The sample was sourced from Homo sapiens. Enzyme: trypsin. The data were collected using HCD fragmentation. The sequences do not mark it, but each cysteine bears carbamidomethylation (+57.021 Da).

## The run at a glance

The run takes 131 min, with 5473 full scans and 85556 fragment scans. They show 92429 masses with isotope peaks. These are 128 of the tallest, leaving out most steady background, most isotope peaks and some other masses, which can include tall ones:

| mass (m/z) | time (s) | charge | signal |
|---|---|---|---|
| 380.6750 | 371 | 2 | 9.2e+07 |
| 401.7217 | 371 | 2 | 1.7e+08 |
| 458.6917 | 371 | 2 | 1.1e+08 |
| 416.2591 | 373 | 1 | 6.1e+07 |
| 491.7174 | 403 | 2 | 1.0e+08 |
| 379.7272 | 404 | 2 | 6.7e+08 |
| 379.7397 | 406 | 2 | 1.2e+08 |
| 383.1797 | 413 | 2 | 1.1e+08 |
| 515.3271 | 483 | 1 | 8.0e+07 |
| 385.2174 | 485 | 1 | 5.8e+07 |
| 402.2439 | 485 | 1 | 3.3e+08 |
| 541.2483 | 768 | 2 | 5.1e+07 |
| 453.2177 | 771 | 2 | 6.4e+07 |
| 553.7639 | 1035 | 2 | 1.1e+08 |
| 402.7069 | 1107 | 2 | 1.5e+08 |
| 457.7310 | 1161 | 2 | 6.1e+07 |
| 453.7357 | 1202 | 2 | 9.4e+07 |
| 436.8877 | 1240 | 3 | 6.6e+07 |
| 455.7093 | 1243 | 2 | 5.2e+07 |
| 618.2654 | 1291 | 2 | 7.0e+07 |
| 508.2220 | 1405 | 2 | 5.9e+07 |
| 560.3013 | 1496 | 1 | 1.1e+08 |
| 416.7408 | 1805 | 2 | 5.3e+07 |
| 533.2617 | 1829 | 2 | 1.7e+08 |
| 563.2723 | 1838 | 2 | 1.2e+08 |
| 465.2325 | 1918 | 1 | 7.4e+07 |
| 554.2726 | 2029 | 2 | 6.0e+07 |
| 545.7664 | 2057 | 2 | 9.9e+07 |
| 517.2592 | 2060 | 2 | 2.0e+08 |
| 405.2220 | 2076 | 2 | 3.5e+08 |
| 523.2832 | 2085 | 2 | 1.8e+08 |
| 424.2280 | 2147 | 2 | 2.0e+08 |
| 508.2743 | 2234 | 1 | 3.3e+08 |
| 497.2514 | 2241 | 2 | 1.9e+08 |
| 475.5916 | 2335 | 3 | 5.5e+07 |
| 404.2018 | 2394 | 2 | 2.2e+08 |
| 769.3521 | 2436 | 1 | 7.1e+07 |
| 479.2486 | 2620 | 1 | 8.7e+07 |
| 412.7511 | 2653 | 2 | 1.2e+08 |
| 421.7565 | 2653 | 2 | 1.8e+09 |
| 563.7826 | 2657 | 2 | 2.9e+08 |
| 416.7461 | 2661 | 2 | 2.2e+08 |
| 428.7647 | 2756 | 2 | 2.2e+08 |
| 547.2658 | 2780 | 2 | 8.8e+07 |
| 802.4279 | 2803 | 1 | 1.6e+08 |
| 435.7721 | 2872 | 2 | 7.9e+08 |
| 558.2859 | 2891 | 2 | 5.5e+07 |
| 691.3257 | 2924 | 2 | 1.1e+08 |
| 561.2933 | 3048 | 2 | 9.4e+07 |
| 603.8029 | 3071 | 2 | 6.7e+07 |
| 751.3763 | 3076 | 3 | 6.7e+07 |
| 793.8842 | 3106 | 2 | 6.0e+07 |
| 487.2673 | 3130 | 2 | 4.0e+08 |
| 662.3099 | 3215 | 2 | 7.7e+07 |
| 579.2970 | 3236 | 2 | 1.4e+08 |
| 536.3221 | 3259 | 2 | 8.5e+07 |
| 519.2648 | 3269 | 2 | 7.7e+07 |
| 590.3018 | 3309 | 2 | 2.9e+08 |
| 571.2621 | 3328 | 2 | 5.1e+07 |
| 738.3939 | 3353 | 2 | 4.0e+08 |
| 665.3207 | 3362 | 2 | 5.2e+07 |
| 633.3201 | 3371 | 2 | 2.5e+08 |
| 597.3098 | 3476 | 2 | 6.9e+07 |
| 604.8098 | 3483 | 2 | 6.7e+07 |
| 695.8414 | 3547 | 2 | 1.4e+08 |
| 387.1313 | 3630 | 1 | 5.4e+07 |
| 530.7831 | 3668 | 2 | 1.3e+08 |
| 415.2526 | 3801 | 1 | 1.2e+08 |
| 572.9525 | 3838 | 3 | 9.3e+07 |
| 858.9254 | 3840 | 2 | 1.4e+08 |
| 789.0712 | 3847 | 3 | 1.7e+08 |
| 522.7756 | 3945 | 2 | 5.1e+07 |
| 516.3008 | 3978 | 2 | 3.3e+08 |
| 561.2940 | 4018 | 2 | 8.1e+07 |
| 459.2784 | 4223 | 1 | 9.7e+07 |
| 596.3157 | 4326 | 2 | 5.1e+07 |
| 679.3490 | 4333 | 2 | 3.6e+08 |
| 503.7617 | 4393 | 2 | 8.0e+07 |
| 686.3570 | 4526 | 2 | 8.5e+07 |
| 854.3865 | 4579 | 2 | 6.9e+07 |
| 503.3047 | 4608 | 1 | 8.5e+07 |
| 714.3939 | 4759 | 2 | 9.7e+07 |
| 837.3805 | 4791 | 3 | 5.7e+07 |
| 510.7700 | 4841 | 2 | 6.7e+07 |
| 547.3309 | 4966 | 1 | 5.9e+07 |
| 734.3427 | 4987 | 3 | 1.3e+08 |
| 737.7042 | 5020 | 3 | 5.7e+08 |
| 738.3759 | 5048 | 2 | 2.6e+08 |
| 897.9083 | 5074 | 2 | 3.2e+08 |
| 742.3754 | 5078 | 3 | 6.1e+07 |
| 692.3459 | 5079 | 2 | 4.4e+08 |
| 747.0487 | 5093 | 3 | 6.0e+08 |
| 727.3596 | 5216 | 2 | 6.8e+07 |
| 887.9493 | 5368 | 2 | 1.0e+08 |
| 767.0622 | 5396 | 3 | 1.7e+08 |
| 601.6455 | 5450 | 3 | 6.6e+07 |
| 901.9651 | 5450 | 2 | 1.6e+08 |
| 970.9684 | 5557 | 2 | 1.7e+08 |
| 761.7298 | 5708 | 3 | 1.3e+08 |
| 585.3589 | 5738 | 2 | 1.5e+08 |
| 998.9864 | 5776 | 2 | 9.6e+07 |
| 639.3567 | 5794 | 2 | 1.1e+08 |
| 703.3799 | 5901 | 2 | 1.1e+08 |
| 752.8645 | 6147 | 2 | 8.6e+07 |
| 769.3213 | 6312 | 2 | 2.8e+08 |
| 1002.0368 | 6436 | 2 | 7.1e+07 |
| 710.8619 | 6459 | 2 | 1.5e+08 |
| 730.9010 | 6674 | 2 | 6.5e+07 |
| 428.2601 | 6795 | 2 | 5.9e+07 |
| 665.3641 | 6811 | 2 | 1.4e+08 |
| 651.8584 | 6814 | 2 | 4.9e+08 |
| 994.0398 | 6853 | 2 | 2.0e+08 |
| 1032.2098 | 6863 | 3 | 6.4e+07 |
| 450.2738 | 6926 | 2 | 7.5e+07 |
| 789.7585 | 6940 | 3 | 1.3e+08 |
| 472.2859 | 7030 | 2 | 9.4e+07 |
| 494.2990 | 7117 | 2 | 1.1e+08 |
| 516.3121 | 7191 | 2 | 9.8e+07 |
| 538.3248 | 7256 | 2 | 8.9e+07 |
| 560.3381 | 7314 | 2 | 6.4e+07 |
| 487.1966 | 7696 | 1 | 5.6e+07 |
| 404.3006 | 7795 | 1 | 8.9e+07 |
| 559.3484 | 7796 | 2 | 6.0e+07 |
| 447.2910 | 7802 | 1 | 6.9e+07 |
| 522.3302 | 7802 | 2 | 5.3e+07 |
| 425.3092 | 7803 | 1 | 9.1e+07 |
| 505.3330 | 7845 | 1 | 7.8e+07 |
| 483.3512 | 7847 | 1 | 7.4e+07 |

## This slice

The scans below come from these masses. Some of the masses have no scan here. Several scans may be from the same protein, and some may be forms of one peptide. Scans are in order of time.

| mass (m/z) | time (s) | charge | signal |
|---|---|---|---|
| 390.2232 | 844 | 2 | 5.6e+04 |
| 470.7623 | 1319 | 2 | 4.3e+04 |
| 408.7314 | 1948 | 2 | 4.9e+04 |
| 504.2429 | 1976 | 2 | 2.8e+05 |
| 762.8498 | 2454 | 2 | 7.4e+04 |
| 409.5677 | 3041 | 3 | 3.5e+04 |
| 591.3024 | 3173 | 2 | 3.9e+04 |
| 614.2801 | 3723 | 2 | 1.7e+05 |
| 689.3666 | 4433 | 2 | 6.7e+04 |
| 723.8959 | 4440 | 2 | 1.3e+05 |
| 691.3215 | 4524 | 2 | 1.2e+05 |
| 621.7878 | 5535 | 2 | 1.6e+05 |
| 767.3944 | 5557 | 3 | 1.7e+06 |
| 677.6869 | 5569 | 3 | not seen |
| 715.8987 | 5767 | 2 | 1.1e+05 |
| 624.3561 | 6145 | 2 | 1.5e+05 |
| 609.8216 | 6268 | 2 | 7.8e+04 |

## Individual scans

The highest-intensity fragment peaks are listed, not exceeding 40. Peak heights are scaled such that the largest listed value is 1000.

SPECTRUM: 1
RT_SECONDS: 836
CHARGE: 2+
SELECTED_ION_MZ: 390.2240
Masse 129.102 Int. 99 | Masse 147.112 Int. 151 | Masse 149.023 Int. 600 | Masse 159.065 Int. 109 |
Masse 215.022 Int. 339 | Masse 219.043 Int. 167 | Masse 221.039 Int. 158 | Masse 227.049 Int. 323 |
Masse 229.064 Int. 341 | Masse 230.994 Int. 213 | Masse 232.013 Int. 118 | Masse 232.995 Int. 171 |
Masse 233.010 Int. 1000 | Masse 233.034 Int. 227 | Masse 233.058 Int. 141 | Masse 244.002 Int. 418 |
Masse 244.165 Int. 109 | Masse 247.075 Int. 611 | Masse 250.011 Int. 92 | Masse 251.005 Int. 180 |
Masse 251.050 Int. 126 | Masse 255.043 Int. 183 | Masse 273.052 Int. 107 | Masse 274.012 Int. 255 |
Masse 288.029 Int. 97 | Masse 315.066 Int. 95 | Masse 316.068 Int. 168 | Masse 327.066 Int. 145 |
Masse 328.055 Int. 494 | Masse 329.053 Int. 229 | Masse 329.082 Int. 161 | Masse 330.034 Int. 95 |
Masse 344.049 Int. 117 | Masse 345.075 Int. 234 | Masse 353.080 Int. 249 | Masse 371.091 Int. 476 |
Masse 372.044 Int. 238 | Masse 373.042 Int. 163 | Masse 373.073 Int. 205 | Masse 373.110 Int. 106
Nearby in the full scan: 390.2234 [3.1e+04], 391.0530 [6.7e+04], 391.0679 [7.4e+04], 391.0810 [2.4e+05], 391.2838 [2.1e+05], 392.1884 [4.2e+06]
Best hit: HLDAVPK
How sure: probable, 85%
Lower-ranked matches: none
What each peak is:
129.102,y1-H2O
147.112,y1
244.165,y2

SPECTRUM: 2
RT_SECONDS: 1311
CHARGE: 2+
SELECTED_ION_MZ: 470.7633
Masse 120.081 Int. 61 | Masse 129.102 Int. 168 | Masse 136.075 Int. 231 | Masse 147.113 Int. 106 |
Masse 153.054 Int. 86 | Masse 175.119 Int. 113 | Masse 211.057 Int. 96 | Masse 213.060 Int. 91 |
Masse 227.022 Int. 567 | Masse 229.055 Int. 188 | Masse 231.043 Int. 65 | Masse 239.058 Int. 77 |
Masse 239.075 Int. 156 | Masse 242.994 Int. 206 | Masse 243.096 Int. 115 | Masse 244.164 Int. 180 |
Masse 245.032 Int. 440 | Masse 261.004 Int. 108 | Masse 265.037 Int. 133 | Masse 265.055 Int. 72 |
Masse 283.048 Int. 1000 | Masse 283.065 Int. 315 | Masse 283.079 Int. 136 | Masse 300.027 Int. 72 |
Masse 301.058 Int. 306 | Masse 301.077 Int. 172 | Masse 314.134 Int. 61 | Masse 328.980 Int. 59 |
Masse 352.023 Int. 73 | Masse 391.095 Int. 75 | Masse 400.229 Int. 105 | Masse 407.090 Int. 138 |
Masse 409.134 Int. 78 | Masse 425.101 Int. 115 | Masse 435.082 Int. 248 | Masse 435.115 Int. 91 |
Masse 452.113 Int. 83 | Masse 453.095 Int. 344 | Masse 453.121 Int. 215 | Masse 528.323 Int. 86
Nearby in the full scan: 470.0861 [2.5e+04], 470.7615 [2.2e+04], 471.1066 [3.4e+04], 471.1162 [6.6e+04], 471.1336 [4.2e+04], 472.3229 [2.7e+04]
Best hit: [+42.0106]-AEAVKPQR
How sure: probable, 90%
Lower-ranked matches: none
What each peak is:
175.119,y1
243.096,b2
314.134,b3
400.229,y3
528.323,y4

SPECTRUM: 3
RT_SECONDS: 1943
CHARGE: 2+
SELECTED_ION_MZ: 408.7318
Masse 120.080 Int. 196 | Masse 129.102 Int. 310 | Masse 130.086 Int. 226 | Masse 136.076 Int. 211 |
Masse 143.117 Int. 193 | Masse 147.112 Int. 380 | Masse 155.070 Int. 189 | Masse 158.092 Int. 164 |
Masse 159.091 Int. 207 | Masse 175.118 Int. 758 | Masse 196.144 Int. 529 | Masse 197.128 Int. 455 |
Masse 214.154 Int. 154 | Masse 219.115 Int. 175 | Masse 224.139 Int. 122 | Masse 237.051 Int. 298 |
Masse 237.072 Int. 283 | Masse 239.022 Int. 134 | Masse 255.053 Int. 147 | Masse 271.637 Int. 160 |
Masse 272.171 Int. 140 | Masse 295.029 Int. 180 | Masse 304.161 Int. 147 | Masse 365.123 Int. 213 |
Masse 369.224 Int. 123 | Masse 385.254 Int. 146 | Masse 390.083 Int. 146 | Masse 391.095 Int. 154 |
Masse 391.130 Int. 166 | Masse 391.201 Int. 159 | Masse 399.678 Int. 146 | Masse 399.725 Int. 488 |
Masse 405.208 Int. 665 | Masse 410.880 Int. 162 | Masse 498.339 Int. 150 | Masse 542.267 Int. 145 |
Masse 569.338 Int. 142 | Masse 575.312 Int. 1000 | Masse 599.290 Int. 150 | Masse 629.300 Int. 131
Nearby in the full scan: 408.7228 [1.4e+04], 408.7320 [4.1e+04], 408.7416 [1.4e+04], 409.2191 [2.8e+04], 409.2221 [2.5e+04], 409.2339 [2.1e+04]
Best hit: QLGLTER
How sure: probable, 95%
Lower-ranked matches: none
What each peak is:
158.092,y1-NH3
175.118,y1
214.154,a2
224.139,b2-H2O
304.161,y2
399.725,precursor-H2O(2+)
405.208,y3
575.312,y5

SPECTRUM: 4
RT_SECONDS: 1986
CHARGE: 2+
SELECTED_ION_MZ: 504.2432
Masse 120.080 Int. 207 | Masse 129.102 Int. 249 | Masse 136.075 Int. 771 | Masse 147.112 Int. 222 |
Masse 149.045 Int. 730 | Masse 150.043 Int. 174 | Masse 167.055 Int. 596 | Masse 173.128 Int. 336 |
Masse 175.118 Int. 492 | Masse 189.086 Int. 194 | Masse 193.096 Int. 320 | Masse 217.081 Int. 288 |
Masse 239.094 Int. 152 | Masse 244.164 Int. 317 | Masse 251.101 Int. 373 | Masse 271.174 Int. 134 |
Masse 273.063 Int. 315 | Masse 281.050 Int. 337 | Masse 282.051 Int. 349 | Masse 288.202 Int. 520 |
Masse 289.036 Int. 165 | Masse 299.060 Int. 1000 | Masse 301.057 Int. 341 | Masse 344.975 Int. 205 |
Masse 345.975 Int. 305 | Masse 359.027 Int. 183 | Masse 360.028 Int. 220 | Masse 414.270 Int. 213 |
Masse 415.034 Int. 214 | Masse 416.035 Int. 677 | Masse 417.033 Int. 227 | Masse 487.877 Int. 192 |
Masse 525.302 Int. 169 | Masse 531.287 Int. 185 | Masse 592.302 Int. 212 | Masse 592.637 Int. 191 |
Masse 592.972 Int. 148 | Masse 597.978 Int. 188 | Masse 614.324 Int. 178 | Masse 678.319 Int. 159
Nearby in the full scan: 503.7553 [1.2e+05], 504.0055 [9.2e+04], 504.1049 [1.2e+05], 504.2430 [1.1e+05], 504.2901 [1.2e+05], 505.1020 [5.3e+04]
Best hit: SEIM[+15.9949]ELNR
How sure: probable, 90%
Lower-ranked matches: none
What each peak is:
175.118,y1
189.086,a2
217.081,b2
531.287,y4
614.324,y5-CH4SO
678.319,y5

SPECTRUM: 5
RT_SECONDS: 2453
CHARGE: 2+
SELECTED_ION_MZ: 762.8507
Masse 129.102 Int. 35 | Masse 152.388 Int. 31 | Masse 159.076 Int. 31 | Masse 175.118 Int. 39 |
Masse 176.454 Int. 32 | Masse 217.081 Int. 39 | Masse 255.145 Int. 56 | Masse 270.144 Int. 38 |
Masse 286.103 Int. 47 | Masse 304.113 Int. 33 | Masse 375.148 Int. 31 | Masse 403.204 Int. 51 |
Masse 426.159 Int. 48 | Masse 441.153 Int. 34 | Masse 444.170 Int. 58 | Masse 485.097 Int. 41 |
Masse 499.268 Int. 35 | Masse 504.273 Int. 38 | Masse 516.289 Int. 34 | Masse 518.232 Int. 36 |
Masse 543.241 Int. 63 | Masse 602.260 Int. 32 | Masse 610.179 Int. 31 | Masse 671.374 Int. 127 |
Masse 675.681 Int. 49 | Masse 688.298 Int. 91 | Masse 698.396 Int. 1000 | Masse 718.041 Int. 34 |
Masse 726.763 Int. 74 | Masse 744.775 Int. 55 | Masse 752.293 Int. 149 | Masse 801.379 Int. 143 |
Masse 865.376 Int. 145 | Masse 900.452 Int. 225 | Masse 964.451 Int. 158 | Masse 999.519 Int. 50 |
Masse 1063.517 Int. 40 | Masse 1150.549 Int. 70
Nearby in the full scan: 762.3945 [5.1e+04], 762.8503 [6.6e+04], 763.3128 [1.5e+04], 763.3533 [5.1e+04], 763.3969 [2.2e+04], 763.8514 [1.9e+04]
Best hit: ASDTSVVLSM[+15.9949]DNNR
How sure: confident, 99%
Lower-ranked matches: none
What each peak is:
159.076,b2
175.118,y1
286.103,int(SDT-H2O)
304.113,int(SDT)
375.148,b4
403.204,y3
444.170,b5-H2O
518.232,y4
543.241,b6-H2O
688.298,y6-CH4SO
752.293,y6
801.379,y7-CH4SO
865.376,y7
900.452,y8-CH4SO
964.451,y8
999.519,y9-CH4SO
1063.517,y9
1150.549,y10

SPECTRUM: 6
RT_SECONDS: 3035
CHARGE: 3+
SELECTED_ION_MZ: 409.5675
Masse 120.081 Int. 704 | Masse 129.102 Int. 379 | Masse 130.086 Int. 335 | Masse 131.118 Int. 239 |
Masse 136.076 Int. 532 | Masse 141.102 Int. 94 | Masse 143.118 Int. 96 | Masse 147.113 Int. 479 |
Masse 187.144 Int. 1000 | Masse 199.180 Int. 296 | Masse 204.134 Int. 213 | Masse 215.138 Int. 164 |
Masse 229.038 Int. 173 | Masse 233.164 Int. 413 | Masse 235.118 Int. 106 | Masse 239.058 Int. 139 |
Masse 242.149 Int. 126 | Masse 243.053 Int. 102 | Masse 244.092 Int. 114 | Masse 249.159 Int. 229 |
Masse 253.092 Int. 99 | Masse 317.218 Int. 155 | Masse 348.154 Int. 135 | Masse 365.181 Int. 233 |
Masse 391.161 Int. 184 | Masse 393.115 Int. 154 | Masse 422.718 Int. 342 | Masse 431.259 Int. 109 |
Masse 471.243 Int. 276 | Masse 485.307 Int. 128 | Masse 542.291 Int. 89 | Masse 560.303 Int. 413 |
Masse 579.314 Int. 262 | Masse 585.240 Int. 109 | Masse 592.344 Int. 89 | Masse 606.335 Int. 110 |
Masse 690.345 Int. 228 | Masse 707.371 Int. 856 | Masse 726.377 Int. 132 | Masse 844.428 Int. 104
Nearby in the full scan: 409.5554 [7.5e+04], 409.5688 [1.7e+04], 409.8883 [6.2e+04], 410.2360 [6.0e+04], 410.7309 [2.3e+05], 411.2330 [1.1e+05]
Best hit: unidentified

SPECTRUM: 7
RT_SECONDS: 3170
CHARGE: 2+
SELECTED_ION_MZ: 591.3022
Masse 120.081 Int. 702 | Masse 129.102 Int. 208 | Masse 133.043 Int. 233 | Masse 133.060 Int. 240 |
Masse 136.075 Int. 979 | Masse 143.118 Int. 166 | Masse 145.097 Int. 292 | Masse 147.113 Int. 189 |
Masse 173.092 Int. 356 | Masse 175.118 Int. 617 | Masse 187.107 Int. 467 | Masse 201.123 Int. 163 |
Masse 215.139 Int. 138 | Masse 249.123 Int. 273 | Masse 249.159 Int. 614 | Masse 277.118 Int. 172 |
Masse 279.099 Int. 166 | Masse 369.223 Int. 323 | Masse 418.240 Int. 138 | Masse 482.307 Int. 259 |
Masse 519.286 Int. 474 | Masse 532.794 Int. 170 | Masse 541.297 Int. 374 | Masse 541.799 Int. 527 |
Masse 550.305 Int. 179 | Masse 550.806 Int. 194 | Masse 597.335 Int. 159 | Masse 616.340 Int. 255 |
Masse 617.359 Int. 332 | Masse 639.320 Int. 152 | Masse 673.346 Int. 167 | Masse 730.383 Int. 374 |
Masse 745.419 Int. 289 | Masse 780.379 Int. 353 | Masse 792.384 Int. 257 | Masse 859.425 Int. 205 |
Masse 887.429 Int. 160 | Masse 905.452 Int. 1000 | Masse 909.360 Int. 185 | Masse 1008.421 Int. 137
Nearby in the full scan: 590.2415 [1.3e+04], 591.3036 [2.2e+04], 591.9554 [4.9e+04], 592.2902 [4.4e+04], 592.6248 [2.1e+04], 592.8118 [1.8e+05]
Best hit: YLCQTLVER
How sure: confident, 98%
Lower-ranked matches: none
What each peak is:
133.043,imm(C(cam))
136.075,imm(Y)
175.118,y1
249.159,a2
617.359,y5
745.419,y6
887.429,y7-H2O
905.452,y7
Looks chimeric with: DVGRPNFEEGGPTSVGR [z=3] - y4 418.240, y5 519.286, y6 616.340, b6 639.320, y8 730.383, y9 859.425

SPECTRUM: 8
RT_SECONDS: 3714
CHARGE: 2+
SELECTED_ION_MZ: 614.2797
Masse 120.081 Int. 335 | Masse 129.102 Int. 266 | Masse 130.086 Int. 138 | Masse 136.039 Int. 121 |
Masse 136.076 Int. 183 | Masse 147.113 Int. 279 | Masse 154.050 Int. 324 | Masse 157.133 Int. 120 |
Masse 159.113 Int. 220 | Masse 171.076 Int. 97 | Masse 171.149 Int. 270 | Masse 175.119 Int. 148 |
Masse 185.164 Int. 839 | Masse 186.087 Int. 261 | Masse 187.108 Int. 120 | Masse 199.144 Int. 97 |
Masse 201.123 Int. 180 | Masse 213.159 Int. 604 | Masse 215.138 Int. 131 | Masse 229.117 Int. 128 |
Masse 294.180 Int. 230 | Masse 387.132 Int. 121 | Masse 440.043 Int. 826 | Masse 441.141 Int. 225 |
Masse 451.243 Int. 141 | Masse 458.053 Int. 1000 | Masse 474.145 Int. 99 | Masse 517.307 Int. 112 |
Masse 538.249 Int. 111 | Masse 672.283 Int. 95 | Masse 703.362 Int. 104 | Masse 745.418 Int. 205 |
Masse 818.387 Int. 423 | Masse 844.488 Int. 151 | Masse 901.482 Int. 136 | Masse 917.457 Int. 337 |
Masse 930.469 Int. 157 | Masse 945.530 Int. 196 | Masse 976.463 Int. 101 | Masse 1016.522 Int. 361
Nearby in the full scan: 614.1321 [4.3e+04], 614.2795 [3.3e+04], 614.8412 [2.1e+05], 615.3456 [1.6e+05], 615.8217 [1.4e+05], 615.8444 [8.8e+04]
Best hit: SM[+15.9949]QDLVEDFK
How sure: probable, 90%
Lower-ranked matches: none
What each peak is:
120.081,imm(F)
129.102,y1-H2O
130.086,y1-NH3
147.113,y1
171.076,b2-CH4SO
294.180,y2
538.249,y4
976.463,y8-NH3
Looks chimeric with: LVVVDENDVVK [z=2] - b2 213.159, y6 703.362, y7 818.387, y8 917.457, y9 1016.522

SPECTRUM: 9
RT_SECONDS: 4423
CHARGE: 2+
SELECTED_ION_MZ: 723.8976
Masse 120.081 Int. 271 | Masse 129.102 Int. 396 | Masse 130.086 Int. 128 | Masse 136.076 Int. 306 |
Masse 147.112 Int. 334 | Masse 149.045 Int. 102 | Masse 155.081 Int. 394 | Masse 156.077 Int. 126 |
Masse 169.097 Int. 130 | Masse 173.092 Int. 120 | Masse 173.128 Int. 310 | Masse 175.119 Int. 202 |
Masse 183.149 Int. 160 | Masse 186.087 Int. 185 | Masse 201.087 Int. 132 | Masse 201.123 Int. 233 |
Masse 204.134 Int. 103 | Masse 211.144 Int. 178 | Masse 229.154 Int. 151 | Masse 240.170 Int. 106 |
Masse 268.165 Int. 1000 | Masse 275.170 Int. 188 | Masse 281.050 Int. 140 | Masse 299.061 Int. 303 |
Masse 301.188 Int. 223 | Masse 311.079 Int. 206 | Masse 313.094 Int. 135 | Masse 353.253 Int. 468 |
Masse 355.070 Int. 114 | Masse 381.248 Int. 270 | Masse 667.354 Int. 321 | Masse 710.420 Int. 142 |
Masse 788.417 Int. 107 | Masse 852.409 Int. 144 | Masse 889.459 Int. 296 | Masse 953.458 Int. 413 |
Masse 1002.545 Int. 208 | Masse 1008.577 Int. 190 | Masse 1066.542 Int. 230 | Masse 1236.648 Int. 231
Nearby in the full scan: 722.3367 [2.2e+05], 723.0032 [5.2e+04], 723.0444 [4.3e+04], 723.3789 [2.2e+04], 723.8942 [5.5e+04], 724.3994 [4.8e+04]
Best hit: LPGLITSM[+15.9949]ETIGAK
How sure: confident, 99%
Lower-ranked matches: none
What each peak is:
129.102,y1-H2O
130.086,y1-NH3
147.112,y1
155.081,int(PG)
183.149,a2
201.123,y2-NH3
211.144,b2
240.170,a3
268.165,b3
275.170,y3
353.253,a4
381.248,b4
667.354,y13(2+)
788.417,y8-CH4SO
852.409,y8
889.459,y9-CH4SO
953.458,y9
1002.545,y10-CH4SO
1066.542,y10
1236.648,y12

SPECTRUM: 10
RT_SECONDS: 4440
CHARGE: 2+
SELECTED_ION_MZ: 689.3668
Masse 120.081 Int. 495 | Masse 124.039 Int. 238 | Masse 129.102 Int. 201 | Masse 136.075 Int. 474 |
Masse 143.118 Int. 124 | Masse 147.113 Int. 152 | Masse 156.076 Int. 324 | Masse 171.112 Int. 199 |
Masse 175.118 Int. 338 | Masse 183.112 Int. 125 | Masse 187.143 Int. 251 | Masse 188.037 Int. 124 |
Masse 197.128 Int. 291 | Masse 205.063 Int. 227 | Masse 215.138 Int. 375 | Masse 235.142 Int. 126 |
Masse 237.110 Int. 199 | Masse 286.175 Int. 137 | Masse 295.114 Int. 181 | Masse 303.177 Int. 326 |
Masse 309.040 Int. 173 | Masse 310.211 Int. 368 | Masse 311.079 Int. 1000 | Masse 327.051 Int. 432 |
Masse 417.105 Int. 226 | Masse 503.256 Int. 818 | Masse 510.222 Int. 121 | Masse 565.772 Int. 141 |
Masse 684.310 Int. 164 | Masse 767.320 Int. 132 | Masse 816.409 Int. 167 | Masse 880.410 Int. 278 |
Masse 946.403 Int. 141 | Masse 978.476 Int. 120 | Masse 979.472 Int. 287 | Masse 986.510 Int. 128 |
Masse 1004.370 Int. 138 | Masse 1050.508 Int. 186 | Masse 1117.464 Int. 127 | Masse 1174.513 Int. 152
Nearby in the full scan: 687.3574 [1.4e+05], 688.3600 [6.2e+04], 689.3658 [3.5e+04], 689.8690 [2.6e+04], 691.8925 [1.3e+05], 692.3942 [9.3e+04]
Best hit: ITLAVLEQEM[+15.9949]SK
How sure: confident, 99%
Lower-ranked matches: none
What each peak is:
129.102,y1-H2O
147.113,y1
187.143,a2
197.128,b2-H2O
215.138,b2
286.175,int(TLA)
310.211,b3-H2O
510.222,y4
767.320,y6
816.409,y7-CH4SO
880.410,y7
979.472,y8
986.510,y9-CH4SO
1050.508,y9

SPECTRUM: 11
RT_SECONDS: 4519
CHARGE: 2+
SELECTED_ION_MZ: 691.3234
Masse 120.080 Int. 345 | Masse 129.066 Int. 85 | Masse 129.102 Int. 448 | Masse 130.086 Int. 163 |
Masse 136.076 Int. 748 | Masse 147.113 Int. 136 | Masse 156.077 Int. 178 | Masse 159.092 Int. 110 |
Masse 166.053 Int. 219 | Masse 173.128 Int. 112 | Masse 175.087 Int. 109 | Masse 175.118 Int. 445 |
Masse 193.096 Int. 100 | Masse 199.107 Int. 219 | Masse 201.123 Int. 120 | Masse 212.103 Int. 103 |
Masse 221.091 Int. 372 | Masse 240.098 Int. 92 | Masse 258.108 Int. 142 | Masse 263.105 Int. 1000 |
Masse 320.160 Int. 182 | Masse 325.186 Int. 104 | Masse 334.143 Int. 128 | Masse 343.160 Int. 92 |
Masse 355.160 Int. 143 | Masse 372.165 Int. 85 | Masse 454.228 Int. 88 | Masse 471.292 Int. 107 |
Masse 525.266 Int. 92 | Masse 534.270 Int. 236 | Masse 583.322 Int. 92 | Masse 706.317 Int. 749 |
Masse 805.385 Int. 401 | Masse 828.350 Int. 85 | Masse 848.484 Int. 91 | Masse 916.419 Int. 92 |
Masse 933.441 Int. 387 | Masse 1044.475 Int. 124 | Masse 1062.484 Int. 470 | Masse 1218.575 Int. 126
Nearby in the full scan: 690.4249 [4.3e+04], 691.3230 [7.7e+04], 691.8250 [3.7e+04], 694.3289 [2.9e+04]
Best hit: YGVEQVGDMIDR
How sure: confident, 99%
Lower-ranked matches: none
What each peak is:
136.076,imm(Y)
175.118,y1
193.096,a2
221.091,b2
240.098,int(EQ-H2O)
258.108,int(EQ)
320.160,b3
534.270,y4
706.317,y6
805.385,y7
916.419,y8-NH3
933.441,y8
1044.475,y9-H2O
1062.484,y9
1218.575,y11

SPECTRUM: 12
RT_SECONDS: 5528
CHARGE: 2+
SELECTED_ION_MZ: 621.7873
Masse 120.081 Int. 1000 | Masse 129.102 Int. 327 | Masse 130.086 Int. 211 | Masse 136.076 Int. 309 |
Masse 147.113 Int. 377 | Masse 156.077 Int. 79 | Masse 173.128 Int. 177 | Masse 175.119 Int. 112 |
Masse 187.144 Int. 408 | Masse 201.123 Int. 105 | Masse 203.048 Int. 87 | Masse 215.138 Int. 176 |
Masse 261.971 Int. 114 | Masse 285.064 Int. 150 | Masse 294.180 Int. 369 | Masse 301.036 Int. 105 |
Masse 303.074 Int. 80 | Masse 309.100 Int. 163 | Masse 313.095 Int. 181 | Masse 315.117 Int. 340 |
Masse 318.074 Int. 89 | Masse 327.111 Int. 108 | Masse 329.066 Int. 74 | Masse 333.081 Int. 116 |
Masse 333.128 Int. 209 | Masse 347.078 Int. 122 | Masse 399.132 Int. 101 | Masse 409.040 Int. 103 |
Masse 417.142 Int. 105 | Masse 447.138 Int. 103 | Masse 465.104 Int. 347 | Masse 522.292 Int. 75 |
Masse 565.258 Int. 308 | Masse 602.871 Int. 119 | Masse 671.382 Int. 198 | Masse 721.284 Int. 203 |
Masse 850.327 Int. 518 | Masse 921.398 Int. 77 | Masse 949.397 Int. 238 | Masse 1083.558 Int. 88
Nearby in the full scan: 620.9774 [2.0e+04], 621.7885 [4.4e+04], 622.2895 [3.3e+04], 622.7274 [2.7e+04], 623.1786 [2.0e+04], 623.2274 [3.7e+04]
Best hit: unassigned

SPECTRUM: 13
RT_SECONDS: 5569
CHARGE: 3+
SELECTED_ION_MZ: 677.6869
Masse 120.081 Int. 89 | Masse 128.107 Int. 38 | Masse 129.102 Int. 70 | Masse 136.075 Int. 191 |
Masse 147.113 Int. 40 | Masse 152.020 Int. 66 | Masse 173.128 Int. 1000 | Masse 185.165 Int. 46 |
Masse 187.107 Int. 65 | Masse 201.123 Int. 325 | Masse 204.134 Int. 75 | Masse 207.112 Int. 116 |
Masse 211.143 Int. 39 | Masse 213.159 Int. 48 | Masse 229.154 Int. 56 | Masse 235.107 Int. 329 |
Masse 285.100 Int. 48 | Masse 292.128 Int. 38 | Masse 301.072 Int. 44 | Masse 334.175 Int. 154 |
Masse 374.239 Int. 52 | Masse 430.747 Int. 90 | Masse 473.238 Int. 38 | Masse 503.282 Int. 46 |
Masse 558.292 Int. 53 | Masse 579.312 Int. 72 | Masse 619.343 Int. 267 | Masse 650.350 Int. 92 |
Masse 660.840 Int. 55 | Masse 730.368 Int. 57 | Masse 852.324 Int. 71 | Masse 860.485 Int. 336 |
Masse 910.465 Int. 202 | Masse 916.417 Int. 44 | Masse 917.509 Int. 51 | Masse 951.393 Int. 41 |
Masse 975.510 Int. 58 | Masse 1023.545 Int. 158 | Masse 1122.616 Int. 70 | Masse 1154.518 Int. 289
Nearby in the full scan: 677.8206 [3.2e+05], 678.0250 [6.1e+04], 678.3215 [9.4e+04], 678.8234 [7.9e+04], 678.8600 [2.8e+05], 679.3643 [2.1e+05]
Best hit: SHSTGFIEGVVGPALPSTFK
How sure: probable, 90%
Lower-ranked matches: none
What each peak is:
120.081,imm(F)
129.102,y1-H2O
147.113,y1
430.747,y8(2+)
579.312,y5
860.485,y8
916.417,b9
917.509,y9

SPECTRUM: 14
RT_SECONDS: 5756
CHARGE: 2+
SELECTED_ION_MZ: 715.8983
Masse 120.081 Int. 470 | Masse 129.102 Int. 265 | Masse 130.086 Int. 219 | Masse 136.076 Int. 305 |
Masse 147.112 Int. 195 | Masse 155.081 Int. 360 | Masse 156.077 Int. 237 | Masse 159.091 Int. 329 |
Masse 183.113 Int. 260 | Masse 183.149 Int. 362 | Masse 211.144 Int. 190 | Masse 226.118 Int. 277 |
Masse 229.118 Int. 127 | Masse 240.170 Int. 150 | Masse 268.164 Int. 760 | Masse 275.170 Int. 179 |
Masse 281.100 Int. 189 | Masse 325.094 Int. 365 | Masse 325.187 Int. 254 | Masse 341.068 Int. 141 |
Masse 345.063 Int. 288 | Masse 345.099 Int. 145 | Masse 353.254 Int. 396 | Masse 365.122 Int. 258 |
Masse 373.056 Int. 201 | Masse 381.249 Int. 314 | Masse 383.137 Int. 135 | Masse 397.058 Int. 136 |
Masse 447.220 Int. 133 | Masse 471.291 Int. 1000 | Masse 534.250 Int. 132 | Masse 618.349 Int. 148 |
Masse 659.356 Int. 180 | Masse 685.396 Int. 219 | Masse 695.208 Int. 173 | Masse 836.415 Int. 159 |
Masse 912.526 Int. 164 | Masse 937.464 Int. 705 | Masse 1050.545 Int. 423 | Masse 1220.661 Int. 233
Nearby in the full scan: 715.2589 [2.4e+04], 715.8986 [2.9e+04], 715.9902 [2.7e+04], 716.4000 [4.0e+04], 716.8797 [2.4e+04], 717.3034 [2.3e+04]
Relative to scan 9, the neutral mass is about 16.00 Da lighter. The peaks in common include scan 9's b2, b3, b4, y1 and y3. Shifted by that mass, divided by the ion's charge: that scan's y8 to 836.415, y9 to 937.464, y10 to 1050.545, y12 to 1220.661, y13(2+) to 659.356.
Best hit: LPGLITSMETIGAK
How sure: confident, 99%
Lower-ranked matches: none
What each peak is:
129.102,y1-H2O
130.086,y1-NH3
147.112,y1
155.081,int(PG)
183.149,a2
211.144,b2
240.170,a3
268.164,b3
275.170,y3
353.254,a4
381.249,b4
471.291,y5-H2O
618.349,y6
659.356,y13(2+)
836.415,y8
937.464,y9
1050.545,y10
1220.661,y12

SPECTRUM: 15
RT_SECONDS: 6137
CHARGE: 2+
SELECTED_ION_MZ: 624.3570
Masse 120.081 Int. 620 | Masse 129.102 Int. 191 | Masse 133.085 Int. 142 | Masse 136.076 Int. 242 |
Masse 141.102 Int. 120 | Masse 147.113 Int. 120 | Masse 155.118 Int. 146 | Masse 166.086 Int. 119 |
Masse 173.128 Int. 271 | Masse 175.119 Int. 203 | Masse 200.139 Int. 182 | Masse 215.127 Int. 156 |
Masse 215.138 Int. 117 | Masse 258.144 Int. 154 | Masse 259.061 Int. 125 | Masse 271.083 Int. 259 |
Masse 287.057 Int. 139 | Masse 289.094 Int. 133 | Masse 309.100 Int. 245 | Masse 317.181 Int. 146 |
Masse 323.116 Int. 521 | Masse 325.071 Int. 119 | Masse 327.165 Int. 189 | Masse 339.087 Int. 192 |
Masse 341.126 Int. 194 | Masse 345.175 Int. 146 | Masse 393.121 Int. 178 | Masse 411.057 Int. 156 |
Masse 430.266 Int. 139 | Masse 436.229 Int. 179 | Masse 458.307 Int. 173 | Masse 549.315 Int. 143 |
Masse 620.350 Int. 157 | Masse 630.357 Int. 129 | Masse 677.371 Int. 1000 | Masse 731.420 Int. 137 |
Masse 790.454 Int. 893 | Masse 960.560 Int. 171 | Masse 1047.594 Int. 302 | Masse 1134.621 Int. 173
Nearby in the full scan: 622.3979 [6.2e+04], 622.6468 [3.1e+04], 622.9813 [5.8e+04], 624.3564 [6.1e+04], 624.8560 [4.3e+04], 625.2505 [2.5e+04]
Best hit: LSSGILGAIGFGR
How sure: confident, 99%
Lower-ranked matches: none
What each peak is:
120.081,imm(F)
173.128,a2
175.119,y1
258.144,int(SGI)
317.181,a4
327.165,b4-H2O
345.175,b4
436.229,y4
549.315,y5
620.350,y6
677.371,y7
790.454,y8
960.560,y10
1047.594,y11
1134.621,y12

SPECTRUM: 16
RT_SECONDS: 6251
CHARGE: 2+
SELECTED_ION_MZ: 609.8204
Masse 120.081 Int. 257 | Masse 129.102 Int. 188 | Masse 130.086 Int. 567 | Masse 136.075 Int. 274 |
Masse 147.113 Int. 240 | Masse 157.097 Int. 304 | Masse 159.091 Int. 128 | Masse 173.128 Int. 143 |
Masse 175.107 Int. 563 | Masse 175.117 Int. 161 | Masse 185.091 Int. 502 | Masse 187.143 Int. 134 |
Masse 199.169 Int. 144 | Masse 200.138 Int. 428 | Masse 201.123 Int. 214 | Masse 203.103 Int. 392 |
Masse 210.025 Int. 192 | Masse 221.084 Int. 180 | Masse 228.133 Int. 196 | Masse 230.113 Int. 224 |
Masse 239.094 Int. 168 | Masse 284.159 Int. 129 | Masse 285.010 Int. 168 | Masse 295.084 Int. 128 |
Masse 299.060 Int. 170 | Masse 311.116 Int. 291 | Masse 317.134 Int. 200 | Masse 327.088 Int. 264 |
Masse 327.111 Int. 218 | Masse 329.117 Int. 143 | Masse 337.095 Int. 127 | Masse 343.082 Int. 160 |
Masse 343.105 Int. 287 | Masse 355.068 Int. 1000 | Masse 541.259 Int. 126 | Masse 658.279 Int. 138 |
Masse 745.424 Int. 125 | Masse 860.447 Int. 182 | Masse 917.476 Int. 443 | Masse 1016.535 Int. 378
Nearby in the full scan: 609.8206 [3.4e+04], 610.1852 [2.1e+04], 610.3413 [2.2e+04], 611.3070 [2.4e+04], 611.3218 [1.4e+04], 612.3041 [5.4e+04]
Best hit: TTVGDWLDAIK
How sure: confident, 99%
Lower-ranked matches: none
What each peak is:
129.102,y1-H2O
130.086,y1-NH3
147.113,y1
159.091,imm(W)
175.107,a2
185.091,b2-H2O
203.103,b2
284.159,b3-H2O
745.424,y6
860.447,y7
917.476,y8
1016.535,y9

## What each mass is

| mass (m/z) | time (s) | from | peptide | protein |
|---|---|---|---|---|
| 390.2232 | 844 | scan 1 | HLDAVPK | EPG5 |
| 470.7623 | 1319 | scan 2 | [+42.0106]-AEAVKPQR | EPG5 |
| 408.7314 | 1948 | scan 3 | QLGLTER | EPHB3 |
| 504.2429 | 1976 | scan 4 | SEIM[+15.9949]ELNR | KRT76 (or a close relative), a contaminant |
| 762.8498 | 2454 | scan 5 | ASDTSVVLSM[+15.9949]DNNR | KRT76 (or a close relative), a contaminant |
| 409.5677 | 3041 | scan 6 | unassigned | - |
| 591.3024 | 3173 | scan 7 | YLCQTLVER | TTC14 |
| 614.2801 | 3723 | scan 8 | SM[+15.9949]QDLVEDFK | KRT76 (or a close relative), a contaminant |
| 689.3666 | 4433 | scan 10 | ITLAVLEQEM[+15.9949]SK | EPG5 |
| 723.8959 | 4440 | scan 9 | LPGLITSM[+15.9949]ETIGAK | EXOC7 |
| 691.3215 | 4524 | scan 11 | YGVEQVGDMIDR | EXOC7 |
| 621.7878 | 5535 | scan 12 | unassigned | - |
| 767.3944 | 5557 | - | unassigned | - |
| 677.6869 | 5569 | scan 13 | SHSTGFIEGVVGPALPSTFK | NUAK1 |
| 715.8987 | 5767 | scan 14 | LPGLITSMETIGAK | EXOC7 |
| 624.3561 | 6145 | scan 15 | LSSGILGAIGFGR | EPG5 |
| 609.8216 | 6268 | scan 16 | TTVGDWLDAIK | EPHB3 |

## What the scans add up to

- Scans 1, 2, 10 and 15: 4 peptides of Ectopic P granules protein 5 homolog (EPG5, Q9HCE0). These scans cover residues 2-9, 2206-2212, 2233-2244 and 2462-2474 of its 2579 residues.
- Scans 3 and 16: 2 peptides of Ephrin type-B receptor 3 (EPHB3, P54753). These scans cover residues 402-408 and 928-938 of its 998 residues.
- Scans 4, 5 and 8: 3 peptides of Keratin, type II cytoskeletal 2 oral (KRT76, Q01546), a common contaminant. These scans cover residues 261-270, 333-346 and 399-406 of its 638 residues. 1 of the peptides could also come from a close relative.
- Scans 9, 11 and 14: 2 peptides of Exocyst complex component 7 (EXOC7, Q9UPT5). These scans cover residues 461-474 and 718-729 of its 735 residues.